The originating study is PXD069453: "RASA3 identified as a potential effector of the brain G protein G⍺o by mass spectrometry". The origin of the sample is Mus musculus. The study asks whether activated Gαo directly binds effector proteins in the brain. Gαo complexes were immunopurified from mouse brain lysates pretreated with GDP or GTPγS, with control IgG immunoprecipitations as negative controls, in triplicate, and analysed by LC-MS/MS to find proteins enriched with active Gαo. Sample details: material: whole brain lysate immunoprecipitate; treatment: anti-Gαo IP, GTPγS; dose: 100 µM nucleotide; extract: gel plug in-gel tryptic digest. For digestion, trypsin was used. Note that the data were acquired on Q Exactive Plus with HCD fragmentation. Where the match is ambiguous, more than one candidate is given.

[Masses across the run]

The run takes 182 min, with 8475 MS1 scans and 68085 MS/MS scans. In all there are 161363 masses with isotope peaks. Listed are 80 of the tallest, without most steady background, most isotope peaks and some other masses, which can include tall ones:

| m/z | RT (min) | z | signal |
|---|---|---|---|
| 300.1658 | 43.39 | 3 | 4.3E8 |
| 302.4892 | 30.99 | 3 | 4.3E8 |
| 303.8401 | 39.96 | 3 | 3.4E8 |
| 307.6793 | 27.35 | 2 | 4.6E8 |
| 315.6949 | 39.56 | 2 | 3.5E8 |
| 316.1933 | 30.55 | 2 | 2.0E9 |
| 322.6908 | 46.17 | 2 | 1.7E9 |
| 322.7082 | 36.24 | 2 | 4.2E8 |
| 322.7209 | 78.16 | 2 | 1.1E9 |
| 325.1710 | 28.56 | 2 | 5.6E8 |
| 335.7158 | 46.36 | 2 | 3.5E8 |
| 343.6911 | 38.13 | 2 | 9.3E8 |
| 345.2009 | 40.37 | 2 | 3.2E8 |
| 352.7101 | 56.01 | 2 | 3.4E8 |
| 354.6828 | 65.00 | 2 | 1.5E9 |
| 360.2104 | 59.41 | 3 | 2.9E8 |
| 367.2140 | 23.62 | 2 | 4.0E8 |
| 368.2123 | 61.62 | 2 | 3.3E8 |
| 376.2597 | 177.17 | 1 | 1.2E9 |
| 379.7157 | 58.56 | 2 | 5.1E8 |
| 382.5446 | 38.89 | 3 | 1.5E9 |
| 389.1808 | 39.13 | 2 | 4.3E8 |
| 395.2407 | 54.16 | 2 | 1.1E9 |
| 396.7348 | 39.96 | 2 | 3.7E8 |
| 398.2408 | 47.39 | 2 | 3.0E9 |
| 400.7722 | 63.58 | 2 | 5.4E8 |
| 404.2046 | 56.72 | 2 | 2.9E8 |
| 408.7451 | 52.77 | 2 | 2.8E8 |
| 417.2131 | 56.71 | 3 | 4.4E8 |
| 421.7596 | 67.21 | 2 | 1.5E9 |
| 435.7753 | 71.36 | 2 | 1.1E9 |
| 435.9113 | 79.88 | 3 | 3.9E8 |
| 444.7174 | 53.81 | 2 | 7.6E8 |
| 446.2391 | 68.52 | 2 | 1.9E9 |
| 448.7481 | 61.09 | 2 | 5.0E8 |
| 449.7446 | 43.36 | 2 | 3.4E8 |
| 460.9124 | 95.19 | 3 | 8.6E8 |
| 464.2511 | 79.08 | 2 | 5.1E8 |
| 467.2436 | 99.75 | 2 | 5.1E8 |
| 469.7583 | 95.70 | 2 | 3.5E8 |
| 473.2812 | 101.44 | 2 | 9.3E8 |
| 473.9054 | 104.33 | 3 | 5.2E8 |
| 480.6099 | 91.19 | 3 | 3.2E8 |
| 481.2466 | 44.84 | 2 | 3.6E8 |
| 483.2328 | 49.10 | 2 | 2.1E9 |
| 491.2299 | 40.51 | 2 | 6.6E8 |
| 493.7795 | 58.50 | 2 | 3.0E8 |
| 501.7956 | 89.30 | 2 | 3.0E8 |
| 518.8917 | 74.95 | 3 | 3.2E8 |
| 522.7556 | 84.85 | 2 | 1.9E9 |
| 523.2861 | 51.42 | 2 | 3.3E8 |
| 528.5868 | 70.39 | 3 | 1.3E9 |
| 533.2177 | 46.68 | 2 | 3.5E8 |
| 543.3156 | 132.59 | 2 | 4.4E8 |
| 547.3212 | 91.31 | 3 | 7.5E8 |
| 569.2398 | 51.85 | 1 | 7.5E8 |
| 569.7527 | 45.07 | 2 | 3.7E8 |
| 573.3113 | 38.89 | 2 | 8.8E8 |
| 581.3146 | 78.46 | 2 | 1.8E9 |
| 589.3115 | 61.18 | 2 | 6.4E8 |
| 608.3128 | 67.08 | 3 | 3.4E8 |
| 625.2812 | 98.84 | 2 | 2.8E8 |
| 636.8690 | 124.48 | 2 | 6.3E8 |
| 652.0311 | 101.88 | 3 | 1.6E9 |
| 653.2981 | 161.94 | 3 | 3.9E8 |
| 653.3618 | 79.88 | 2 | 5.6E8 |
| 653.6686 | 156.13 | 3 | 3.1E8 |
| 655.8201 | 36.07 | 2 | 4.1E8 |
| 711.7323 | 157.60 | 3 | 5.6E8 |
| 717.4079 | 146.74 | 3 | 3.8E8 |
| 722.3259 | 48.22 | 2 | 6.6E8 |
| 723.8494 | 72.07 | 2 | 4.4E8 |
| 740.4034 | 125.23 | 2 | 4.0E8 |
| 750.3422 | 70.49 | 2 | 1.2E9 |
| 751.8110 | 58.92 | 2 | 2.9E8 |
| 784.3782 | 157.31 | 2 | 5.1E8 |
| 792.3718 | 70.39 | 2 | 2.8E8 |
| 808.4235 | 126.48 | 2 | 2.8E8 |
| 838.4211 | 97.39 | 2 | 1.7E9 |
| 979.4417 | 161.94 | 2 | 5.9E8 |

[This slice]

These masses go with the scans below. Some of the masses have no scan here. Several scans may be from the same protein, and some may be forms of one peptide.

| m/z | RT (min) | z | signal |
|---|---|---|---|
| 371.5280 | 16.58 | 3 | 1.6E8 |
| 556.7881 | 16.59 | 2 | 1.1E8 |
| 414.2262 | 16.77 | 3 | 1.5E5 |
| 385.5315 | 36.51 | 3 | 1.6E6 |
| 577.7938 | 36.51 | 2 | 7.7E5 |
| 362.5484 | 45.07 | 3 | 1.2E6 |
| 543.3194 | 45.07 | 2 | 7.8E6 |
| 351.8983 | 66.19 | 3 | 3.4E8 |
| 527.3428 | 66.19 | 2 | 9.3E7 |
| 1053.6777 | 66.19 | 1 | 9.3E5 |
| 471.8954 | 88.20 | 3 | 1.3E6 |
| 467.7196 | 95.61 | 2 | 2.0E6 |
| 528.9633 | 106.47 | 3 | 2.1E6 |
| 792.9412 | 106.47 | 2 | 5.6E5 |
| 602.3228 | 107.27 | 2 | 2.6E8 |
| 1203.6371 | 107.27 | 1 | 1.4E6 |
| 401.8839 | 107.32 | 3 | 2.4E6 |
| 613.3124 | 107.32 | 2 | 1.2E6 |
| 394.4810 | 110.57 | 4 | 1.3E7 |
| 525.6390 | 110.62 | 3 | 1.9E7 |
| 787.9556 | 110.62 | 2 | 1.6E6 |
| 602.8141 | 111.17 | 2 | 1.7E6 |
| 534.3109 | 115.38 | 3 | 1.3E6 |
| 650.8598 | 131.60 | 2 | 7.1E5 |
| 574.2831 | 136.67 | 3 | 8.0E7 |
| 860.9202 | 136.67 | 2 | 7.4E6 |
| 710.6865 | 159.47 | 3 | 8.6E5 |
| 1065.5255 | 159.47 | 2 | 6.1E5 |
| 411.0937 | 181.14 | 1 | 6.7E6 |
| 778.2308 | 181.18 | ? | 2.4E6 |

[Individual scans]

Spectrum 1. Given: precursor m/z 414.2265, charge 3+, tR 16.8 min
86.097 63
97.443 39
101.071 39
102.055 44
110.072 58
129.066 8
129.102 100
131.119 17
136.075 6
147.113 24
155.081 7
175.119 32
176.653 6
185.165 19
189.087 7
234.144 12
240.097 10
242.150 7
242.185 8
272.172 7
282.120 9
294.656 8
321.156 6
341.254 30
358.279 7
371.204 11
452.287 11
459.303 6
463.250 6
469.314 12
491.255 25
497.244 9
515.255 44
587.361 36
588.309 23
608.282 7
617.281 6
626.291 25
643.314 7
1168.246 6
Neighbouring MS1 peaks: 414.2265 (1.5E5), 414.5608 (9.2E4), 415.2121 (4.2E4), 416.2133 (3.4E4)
Suggested sequence: KLVQEQGSHSK
ID confidence: 99%
Source protein: Myosin-10 (Myh10, Q61879)
Assignments:
86.097 immonium L/I
101.071 immonium Q
102.055 immonium E
110.072 immonium H
129.102 y1-H2O+
147.113 y1+
234.144 y2+
242.185 b2+
282.120 GSH internal
341.254 b3+
371.204 y3+
452.287 b4-NH3+
469.314 b4+
497.244 y5-H2O+
515.255 y5+
626.291 y6-NH3+
643.314 y6+

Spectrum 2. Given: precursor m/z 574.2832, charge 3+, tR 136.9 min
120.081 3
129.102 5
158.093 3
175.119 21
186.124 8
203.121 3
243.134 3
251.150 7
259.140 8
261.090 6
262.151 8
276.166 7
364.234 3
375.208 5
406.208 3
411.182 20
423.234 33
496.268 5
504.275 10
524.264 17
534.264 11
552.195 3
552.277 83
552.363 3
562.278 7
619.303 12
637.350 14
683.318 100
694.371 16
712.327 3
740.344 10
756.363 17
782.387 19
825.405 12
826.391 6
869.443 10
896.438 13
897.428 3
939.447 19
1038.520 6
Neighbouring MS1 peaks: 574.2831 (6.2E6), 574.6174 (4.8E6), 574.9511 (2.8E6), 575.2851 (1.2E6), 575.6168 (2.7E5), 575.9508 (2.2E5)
Suggested sequence: LC[+57.0215]HLLGMNVMEFTR
ID confidence: 99%
Source protein: Myosin-10 (Myh10, Q61879)
Assignments:
120.081 immonium F
158.093 y1-NH3+
175.119 y1+
251.150 HL internal
259.140 y2-NH3+
261.090 ME internal
276.166 y2+
364.234 HLL internal
406.208 y3-NH3+
411.182 b3+
423.234 y3+
496.268 a4+
524.264 b4+
534.264 y4-H2O+
552.277 y4+
637.350 b5+
683.318 y5+
694.371 b6+
782.387 y6+
825.405 b7+
896.438 y7+
939.447 b8+
1038.520 b9+

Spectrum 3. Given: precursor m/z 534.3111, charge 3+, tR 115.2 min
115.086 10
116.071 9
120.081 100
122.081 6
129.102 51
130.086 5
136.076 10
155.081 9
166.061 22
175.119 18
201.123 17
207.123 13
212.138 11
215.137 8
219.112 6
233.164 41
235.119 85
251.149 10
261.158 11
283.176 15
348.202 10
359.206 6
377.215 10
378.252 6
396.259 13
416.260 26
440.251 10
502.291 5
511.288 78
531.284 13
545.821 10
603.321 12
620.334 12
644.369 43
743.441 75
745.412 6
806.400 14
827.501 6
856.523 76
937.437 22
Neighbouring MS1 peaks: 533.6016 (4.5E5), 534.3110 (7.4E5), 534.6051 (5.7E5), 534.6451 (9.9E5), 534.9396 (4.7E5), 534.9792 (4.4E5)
Suggested sequence: [+26.0157]-AGKLDPHLVLDQLR
ID confidence: 85%
Source protein: Myosin-10 (Myh10, Q61879) (or a close relative)
Assignments:
155.081 b2+
175.119 y1+
207.123 PH-CO internal
235.119 PH internal
251.149 HL internal
283.176 b3+
348.202 PHL internal
378.252 b4-H2O+
396.259 b4+
416.260 y3+
440.251 y11+++
511.288 b5+
531.284 y4+
545.821 y9++
644.369 y5+
743.441 y6+
856.523 y7+

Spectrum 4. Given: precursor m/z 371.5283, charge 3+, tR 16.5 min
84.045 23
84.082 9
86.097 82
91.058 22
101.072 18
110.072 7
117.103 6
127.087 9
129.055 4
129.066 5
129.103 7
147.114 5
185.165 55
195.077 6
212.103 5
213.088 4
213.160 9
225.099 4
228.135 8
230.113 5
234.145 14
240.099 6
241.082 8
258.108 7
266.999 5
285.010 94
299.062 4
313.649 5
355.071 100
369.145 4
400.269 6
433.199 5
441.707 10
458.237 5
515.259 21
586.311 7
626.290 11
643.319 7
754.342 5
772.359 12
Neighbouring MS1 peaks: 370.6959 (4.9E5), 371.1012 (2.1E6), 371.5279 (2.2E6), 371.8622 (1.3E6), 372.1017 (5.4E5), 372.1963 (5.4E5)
Compared with scan 1, this peptide measures about 128.09 Da lighter. Recurring here: scan 1's y1+, y2+, y5+ and y6+. Shifted by that mass: scan 1's b3+ to 213.160 (b2+ here).
Suggested sequence: LVQEQGSHSK
ID confidence: 99%
Source protein: Myosin-10 (Myh10, Q61879)
Assignments:
84.045 immonium E-H2O
84.082 immonium K-NH3
86.097 immonium L/I
101.072 immonium Q
110.072 immonium H
129.103 y1-H2O+
147.114 y1+
185.165 a2+
213.160 b2+
234.145 y2+
313.649 y6-NH3++
441.707 y8-H2O++
458.237 y4+
515.259 y5+
626.290 y6-NH3+
643.319 y6+
772.359 y7+

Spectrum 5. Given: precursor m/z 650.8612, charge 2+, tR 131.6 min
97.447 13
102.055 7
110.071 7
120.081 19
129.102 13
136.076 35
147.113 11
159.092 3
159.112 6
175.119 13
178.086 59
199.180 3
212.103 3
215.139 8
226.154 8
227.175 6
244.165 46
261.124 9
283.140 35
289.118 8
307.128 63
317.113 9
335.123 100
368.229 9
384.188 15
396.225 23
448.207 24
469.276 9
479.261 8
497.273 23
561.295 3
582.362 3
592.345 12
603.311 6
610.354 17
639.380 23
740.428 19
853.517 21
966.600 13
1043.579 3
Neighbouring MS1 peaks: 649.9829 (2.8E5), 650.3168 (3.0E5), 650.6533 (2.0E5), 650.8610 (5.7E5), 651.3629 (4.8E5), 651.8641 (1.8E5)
Suggested sequence: [+42.0106]-YEILTPNAIPK
ID confidence: 80%
Source protein: Myosin-10 (Myh10, Q61879) (or a close relative), if the peptide is right
Assignments:
102.055 immonium E
129.102 y1-H2O+
136.076 immonium Y
147.113 y1+
178.086 a1+
199.180 IL-CO internal
212.103 PN internal
215.139 LT internal
226.154 y2-H2O+
227.175 IL internal
244.165 y2+
283.140 PNA internal
307.128 a2+
317.113 b2-H2O+
335.123 b2+
384.188 TPNA internal
396.225 PNAI internal
448.207 b3+
561.295 b4+
639.380 y6+
740.428 y7+
853.517 y8+
966.600 y9+

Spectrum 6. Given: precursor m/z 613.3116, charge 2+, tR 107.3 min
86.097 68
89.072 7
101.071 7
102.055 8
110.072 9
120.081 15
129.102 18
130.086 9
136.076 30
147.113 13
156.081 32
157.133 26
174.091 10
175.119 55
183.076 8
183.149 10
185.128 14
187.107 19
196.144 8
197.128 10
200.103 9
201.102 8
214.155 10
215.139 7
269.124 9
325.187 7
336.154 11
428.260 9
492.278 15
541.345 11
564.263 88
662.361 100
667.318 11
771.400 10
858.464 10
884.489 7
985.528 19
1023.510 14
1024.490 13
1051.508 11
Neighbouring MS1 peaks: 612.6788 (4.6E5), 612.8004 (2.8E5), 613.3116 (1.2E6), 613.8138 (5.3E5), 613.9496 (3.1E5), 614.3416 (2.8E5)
Suggested sequence: not identified

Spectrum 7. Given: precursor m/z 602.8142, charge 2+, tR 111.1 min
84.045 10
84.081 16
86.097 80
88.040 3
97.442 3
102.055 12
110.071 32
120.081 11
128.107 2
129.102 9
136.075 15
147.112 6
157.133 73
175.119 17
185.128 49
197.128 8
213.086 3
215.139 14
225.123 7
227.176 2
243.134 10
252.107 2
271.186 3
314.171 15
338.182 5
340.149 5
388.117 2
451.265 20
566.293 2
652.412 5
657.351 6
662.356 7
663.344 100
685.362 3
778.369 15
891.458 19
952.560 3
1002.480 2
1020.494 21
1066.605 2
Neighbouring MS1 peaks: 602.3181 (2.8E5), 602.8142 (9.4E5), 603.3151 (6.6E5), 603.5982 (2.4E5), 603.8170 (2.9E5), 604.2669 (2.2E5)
Suggested sequence: ALELDPN[+0.9840]LYR
ID confidence: 99%
Source protein: Myosin-10 (Myh10, Q61879) (or a close relative)
Assignments:
84.045 immonium E-H2O
86.097 immonium L/I
88.040 immonium D
102.055 immonium E
136.075 immonium Y
157.133 a2+
175.119 y1+
185.128 b2+
213.086 DP internal
215.139 LE-CO internal
225.123 LE-H2O internal
243.134 LE internal
314.171 b3+
338.182 y2+
451.265 y3+
566.293 y4+
663.344 y5+
778.369 y6+
891.458 y7+
1002.480 y8-H2O+
1020.494 y8+

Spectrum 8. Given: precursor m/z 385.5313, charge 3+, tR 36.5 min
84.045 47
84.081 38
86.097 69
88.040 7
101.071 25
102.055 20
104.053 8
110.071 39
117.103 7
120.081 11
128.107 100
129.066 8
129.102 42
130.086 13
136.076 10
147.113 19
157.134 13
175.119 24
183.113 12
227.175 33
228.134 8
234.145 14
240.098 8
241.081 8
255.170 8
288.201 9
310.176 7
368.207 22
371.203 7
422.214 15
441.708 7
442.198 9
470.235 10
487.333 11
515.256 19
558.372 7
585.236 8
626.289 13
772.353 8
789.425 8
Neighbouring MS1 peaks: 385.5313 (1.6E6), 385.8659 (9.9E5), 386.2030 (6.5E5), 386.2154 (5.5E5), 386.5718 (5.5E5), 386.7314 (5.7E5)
Compared with scan 4, this peptide measures about 42.01 Da heavier. The peaks in common include that scan's y1+, y2+, y5+ and y7+. Shifted by that mass: that scan's b2+ to 255.170.
Suggested sequence: [+42.0106]-LVQEQGSHSK
ID confidence: 85%
Source protein: Myosin-10 (Myh10, Q61879)
Assignments:
84.045 immonium E-H2O
84.081 immonium K-NH3
86.097 immonium L/I
101.071 immonium Q
102.055 immonium E
110.071 immonium H
128.107 a1+
129.102 y1-H2O+
130.086 y1-NH3+
147.113 y1+
227.175 a2+
228.134 VQ internal
234.145 y2+
255.170 b2+
371.203 y3+
441.708 y8-H2O++
442.198 y8-NH3++
515.256 y5+
626.289 y6-NH3+
772.353 y7+

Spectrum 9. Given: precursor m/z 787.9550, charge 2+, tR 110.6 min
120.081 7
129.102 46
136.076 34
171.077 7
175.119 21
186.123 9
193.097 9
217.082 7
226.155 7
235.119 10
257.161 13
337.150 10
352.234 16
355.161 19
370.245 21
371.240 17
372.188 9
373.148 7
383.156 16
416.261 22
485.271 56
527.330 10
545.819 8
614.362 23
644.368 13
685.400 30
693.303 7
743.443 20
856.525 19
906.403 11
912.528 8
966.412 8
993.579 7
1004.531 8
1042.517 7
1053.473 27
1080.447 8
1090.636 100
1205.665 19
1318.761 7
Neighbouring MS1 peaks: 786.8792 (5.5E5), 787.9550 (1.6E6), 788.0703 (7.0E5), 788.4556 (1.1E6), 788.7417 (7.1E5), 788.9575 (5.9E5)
Against scan 3, this peptide measures about 26.02 Da lighter. Shared peaks include that scan's y1+, y3+, y5+, y6+, y7+ and y9++. Shifted by that mass: scan 3's b3+ to 257.161, b4+ to 370.245, b5+ to 485.271.
Suggested sequence: AGKLDPHLVLDQLR
ID confidence: 99%
Source protein: Myosin-10 (Myh10, Q61879) (or a close relative)
Assignments:
175.119 y1+
186.123 GK internal
235.119 PH internal
257.161 b3+
352.234 b4-H2O+
370.245 b4+
416.261 y3+
485.271 b5+
545.819 y9++
644.368 y5+
743.443 y6+
856.525 y7+
993.579 y8+
1090.636 y9+
1205.665 y10+
1318.761 y11+

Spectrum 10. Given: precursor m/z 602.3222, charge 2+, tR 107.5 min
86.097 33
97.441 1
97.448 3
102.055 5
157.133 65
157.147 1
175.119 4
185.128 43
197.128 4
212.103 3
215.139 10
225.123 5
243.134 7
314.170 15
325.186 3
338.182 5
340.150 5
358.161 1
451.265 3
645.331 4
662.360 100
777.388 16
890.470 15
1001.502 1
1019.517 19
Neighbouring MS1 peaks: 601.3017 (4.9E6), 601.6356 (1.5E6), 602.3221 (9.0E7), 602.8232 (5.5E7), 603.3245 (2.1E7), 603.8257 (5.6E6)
Relative to scan 7, this peptide measures about 0.98 Da lighter. The peaks in common include that scan's b2+, b3+, y1+, y2+ and y3+. Shifted by that mass: scan 7's y5+ to 662.360, y6+ to 777.388, y7+ to 890.470, y8+ to 1019.517.
Suggested sequence: ALELDPNLYR
ID confidence: 99%
Source protein: Myosin-10 (Myh10, Q61879) (or a close relative)
Assignments:
86.097 immonium L/I
102.055 immonium E
157.133 a2+
175.119 y1+
185.128 b2+
212.103 PN internal
215.139 LE-CO internal
225.123 LE-H2O internal
243.134 LE internal
314.170 b3+
325.186 PNL internal
338.182 y2+
340.150 ELD-H2O internal
358.161 ELD internal
451.265 y3+
645.331 y5-NH3+
662.360 y5+
777.388 y6+
890.470 y7+
1001.502 y8-H2O+
1019.517 y8+

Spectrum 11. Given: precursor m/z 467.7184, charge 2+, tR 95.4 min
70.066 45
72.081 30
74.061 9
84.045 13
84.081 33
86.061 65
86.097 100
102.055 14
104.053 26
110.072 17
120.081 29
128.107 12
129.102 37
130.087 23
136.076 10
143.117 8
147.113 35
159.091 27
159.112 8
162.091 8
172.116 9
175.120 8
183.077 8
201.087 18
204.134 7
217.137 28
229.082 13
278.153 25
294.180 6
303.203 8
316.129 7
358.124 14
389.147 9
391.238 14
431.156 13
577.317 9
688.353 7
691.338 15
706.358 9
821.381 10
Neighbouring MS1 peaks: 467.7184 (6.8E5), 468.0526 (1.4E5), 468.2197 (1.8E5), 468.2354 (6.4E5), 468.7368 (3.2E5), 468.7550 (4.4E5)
Suggested sequence: [+42.0106]-ADEWLMK
ID confidence: 90%
Source protein: Myosin-10 (Myh10, Q61879) (or a close relative)
Assignments:
84.045 immonium E-H2O
84.081 immonium K-NH3
86.061 a1+
86.097 immonium L/I
102.055 immonium E
104.053 immonium M
129.102 y1-H2O+
130.087 y1-NH3+
147.113 y1+
159.091 immonium W
201.087 a2+
229.082 b2+
278.153 y2+
316.129 EW internal
358.124 b3+
391.238 y3+
431.156 DEW internal
577.317 y4+
688.353 y5-H2O+
706.358 y5+
821.381 y6+

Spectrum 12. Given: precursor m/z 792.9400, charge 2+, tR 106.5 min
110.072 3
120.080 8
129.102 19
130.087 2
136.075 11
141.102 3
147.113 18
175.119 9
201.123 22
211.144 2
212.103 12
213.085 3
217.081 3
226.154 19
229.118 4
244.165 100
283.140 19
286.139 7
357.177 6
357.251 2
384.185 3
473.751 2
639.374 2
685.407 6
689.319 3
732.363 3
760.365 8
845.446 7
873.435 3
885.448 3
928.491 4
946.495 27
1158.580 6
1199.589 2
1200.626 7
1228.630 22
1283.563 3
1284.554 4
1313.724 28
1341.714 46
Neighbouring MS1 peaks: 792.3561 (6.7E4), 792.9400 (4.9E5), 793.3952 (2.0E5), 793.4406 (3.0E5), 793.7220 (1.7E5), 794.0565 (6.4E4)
Suggested sequence: [+42.0106]-QRYEILTPNAIPK
ID confidence: 85%
Source protein: Myosin-10 (Myh10, Q61879) (or a close relative)
Assignments:
129.102 y1-H2O+
130.087 y1-NH3+
136.075 immonium Y
147.113 y1+
211.144 IP internal
212.103 PN internal
226.154 y2-H2O+
244.165 y2+
283.140 PNA internal
357.251 y3+
384.185 TPNA internal
473.751 b7++
639.374 y6+
732.363 b5+
845.446 b6+
928.491 b7-H2O+
946.495 b7+
1200.626 a10+
1228.630 b10+
1313.724 a11+
1341.714 b11+

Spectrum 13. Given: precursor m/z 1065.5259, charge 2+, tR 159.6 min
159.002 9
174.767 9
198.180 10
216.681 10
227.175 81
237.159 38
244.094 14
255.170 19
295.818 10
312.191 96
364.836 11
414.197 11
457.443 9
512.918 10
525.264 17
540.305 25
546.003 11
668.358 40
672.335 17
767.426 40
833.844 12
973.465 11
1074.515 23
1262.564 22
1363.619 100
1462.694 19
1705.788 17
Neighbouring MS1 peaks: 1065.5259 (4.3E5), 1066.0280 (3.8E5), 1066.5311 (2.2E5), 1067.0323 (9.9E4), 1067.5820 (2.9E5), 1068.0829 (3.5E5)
Suggested sequence: [+42.0106]-IVGLDQVTGMTETAFGSAYK
ID confidence: 90%
Source protein: Myosin-10 (Myh10, Q61879)
Assignments:
227.175 a2+
237.159 b2-H2O+
244.094 DQ internal
255.170 b2+
312.191 b3+
414.197 GLDQ internal
525.264 y5+
540.305 b5+
668.358 b6+
672.335 y6+
767.426 b7+
973.465 y9+
1074.515 y10+
1262.564 y12+
1363.619 y13+
1462.694 y14+
1705.788 y16+

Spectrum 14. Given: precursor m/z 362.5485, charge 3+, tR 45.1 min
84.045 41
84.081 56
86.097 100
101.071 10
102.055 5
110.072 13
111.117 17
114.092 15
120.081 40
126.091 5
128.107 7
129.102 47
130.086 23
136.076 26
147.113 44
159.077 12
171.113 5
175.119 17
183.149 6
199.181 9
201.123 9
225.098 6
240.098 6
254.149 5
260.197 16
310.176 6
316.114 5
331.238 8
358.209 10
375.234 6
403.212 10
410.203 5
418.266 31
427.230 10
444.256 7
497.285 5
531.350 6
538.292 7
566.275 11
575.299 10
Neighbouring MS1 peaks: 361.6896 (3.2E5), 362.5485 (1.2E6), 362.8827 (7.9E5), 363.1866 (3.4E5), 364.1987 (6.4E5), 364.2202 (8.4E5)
Suggested sequence: [+42.0106]-KQQQLSALK
ID confidence: 90%
Source protein: Myosin-10 (Myh10, Q61879)
Assignments:
84.045 immonium Q-NH3
84.081 immonium K-NH3
86.097 immonium L/I
101.071 immonium Q
129.102 y1-H2O+
130.086 y1-NH3+
147.113 y1+
171.113 b1+
201.123 y4-NH3++
260.197 y2+
410.203 b3-NH3+
418.266 y4+
427.230 b3+
531.350 y5+

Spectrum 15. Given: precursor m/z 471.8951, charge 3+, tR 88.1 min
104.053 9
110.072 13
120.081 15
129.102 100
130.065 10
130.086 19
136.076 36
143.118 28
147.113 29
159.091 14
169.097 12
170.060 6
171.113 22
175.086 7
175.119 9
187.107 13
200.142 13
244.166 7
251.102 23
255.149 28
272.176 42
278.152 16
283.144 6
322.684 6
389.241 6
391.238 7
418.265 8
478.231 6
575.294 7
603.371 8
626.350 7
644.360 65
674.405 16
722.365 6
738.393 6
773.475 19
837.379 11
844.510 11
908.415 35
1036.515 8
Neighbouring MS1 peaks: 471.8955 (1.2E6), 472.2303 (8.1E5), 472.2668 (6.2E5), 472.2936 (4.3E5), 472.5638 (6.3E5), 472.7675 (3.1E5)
Compared with scan 11, the neutral mass is about 479.24 Da heavier. Shared peaks include scan 11's y1+, y2+ and y3+.
Suggested sequence: VDYKADEW[+15.9949]LMK
ID confidence: 75%
Source protein: Myosin-10 (Myh10, Q61879) (or a close relative), if the peptide is right
Assignments:
104.053 immonium M
129.102 y1-H2O+
130.086 y1-NH3+
136.076 immonium Y
147.113 y1+
159.091 immonium W
187.107 a2+
278.152 y2+
391.238 y3+
478.231 DYKA internal
837.379 y6+
908.415 y7+
1036.515 y8+

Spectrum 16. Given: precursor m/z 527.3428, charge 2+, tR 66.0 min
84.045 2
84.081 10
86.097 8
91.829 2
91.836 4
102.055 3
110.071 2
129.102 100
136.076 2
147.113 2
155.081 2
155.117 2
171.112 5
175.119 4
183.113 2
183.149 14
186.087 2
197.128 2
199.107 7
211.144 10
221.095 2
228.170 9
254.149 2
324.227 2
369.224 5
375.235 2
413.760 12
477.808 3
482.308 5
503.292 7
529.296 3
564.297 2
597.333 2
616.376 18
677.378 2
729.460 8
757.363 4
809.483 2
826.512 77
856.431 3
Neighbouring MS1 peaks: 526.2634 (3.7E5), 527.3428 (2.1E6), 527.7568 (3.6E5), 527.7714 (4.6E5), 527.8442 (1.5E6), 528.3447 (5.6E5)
Suggested sequence: VKPLLQVTR
ID confidence: 99%
Source protein: Myosin-10 (Myh10, Q61879) (or a close relative)
Assignments:
84.045 immonium Q-NH3
84.081 immonium K-NH3
86.097 immonium L/I
175.119 y1+
211.144 b2-NH3+
228.170 b2+
324.227 PLL internal
375.235 y3+
413.760 y7++
477.808 y8++
503.292 y4+
616.376 y5+
729.460 y6+
809.483 y7-NH3+
826.512 y7+

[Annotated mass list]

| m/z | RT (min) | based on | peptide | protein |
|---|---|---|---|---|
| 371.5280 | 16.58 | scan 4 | LVQEQGSHSK | Myh10 |
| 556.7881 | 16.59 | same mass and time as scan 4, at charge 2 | LVQEQGSHSK | Myh10 |
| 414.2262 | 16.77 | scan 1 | KLVQEQGSHSK | Myh10 |
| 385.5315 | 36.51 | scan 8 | [+42.0106]-LVQEQGSHSK | Myh10 |
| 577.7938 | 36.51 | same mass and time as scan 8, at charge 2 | [+42.0106]-LVQEQGSHSK | Myh10 |
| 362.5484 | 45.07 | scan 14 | [+42.0106]-KQQQLSALK | Myh10 |
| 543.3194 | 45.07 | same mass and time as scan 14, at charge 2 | [+42.0106]-KQQQLSALK | Myh10 |
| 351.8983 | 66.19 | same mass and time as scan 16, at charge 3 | VKPLLQVTR | Myh10 (or a close relative) |
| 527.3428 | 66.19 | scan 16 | VKPLLQVTR | Myh10 (or a close relative) |
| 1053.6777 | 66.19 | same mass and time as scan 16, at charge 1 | VKPLLQVTR | Myh10 (or a close relative) |
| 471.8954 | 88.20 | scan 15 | VDYKADEW[+15.9949]LMK (uncertain) | Myh10 (or a close relative), if the peptide is right |
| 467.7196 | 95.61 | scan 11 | [+42.0106]-ADEWLMK | Myh10 (or a close relative) |
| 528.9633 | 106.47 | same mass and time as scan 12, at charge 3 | [+42.0106]-QRYEILTPNAIPK | Myh10 (or a close relative) |
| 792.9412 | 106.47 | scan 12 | [+42.0106]-QRYEILTPNAIPK | Myh10 (or a close relative) |
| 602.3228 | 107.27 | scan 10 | ALELDPNLYR | Myh10 (or a close relative) |
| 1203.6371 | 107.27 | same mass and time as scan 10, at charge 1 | ALELDPNLYR | Myh10 (or a close relative) |
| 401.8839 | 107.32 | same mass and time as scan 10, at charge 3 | ALELDPNLYR | Myh10 (or a close relative) |
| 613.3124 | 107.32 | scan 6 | unlabelled | - |
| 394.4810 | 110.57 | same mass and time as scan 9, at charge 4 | AGKLDPHLVLDQLR | Myh10 (or a close relative) |
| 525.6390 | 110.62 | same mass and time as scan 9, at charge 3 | AGKLDPHLVLDQLR | Myh10 (or a close relative) |
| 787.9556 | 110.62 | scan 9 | AGKLDPHLVLDQLR | Myh10 (or a close relative) |
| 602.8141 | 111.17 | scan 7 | ALELDPN[+0.9840]LYR | Myh10 (or a close relative) |
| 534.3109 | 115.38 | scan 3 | [+26.0157]-AGKLDPHLVLDQLR | Myh10 (or a close relative) |
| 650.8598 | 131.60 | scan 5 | [+42.0106]-YEILTPNAIPK (uncertain) | Myh10 (or a close relative), if the peptide is right |
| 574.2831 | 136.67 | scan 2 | LC[+57.0215]HLLGMNVMEFTR | Myh10 |
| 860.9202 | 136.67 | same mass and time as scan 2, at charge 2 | LC[+57.0215]HLLGMNVMEFTR | Myh10 |
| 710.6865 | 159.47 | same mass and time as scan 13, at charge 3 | [+42.0106]-IVGLDQVTGMTETAFGSAYK | Myh10 |
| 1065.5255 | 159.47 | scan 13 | [+42.0106]-IVGLDQVTGMTETAFGSAYK | Myh10 |
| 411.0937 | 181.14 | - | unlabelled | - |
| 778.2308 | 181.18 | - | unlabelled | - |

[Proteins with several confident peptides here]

- Scans 1, 2, 3, 4, 7, 8, 9, 10, 11, 12, 13, 14 and 16: 10 peptides of Myosin-10 (Myh10, Q61879). These scans cover residues 381-394, 552-562, 588-594, 625-644, 687-700, 726-738, 753-762, 809-817 and 841-849 of its 1976 residues. 5 of the peptides could also come from a close relative. Scans 5 and 15 may belong here too.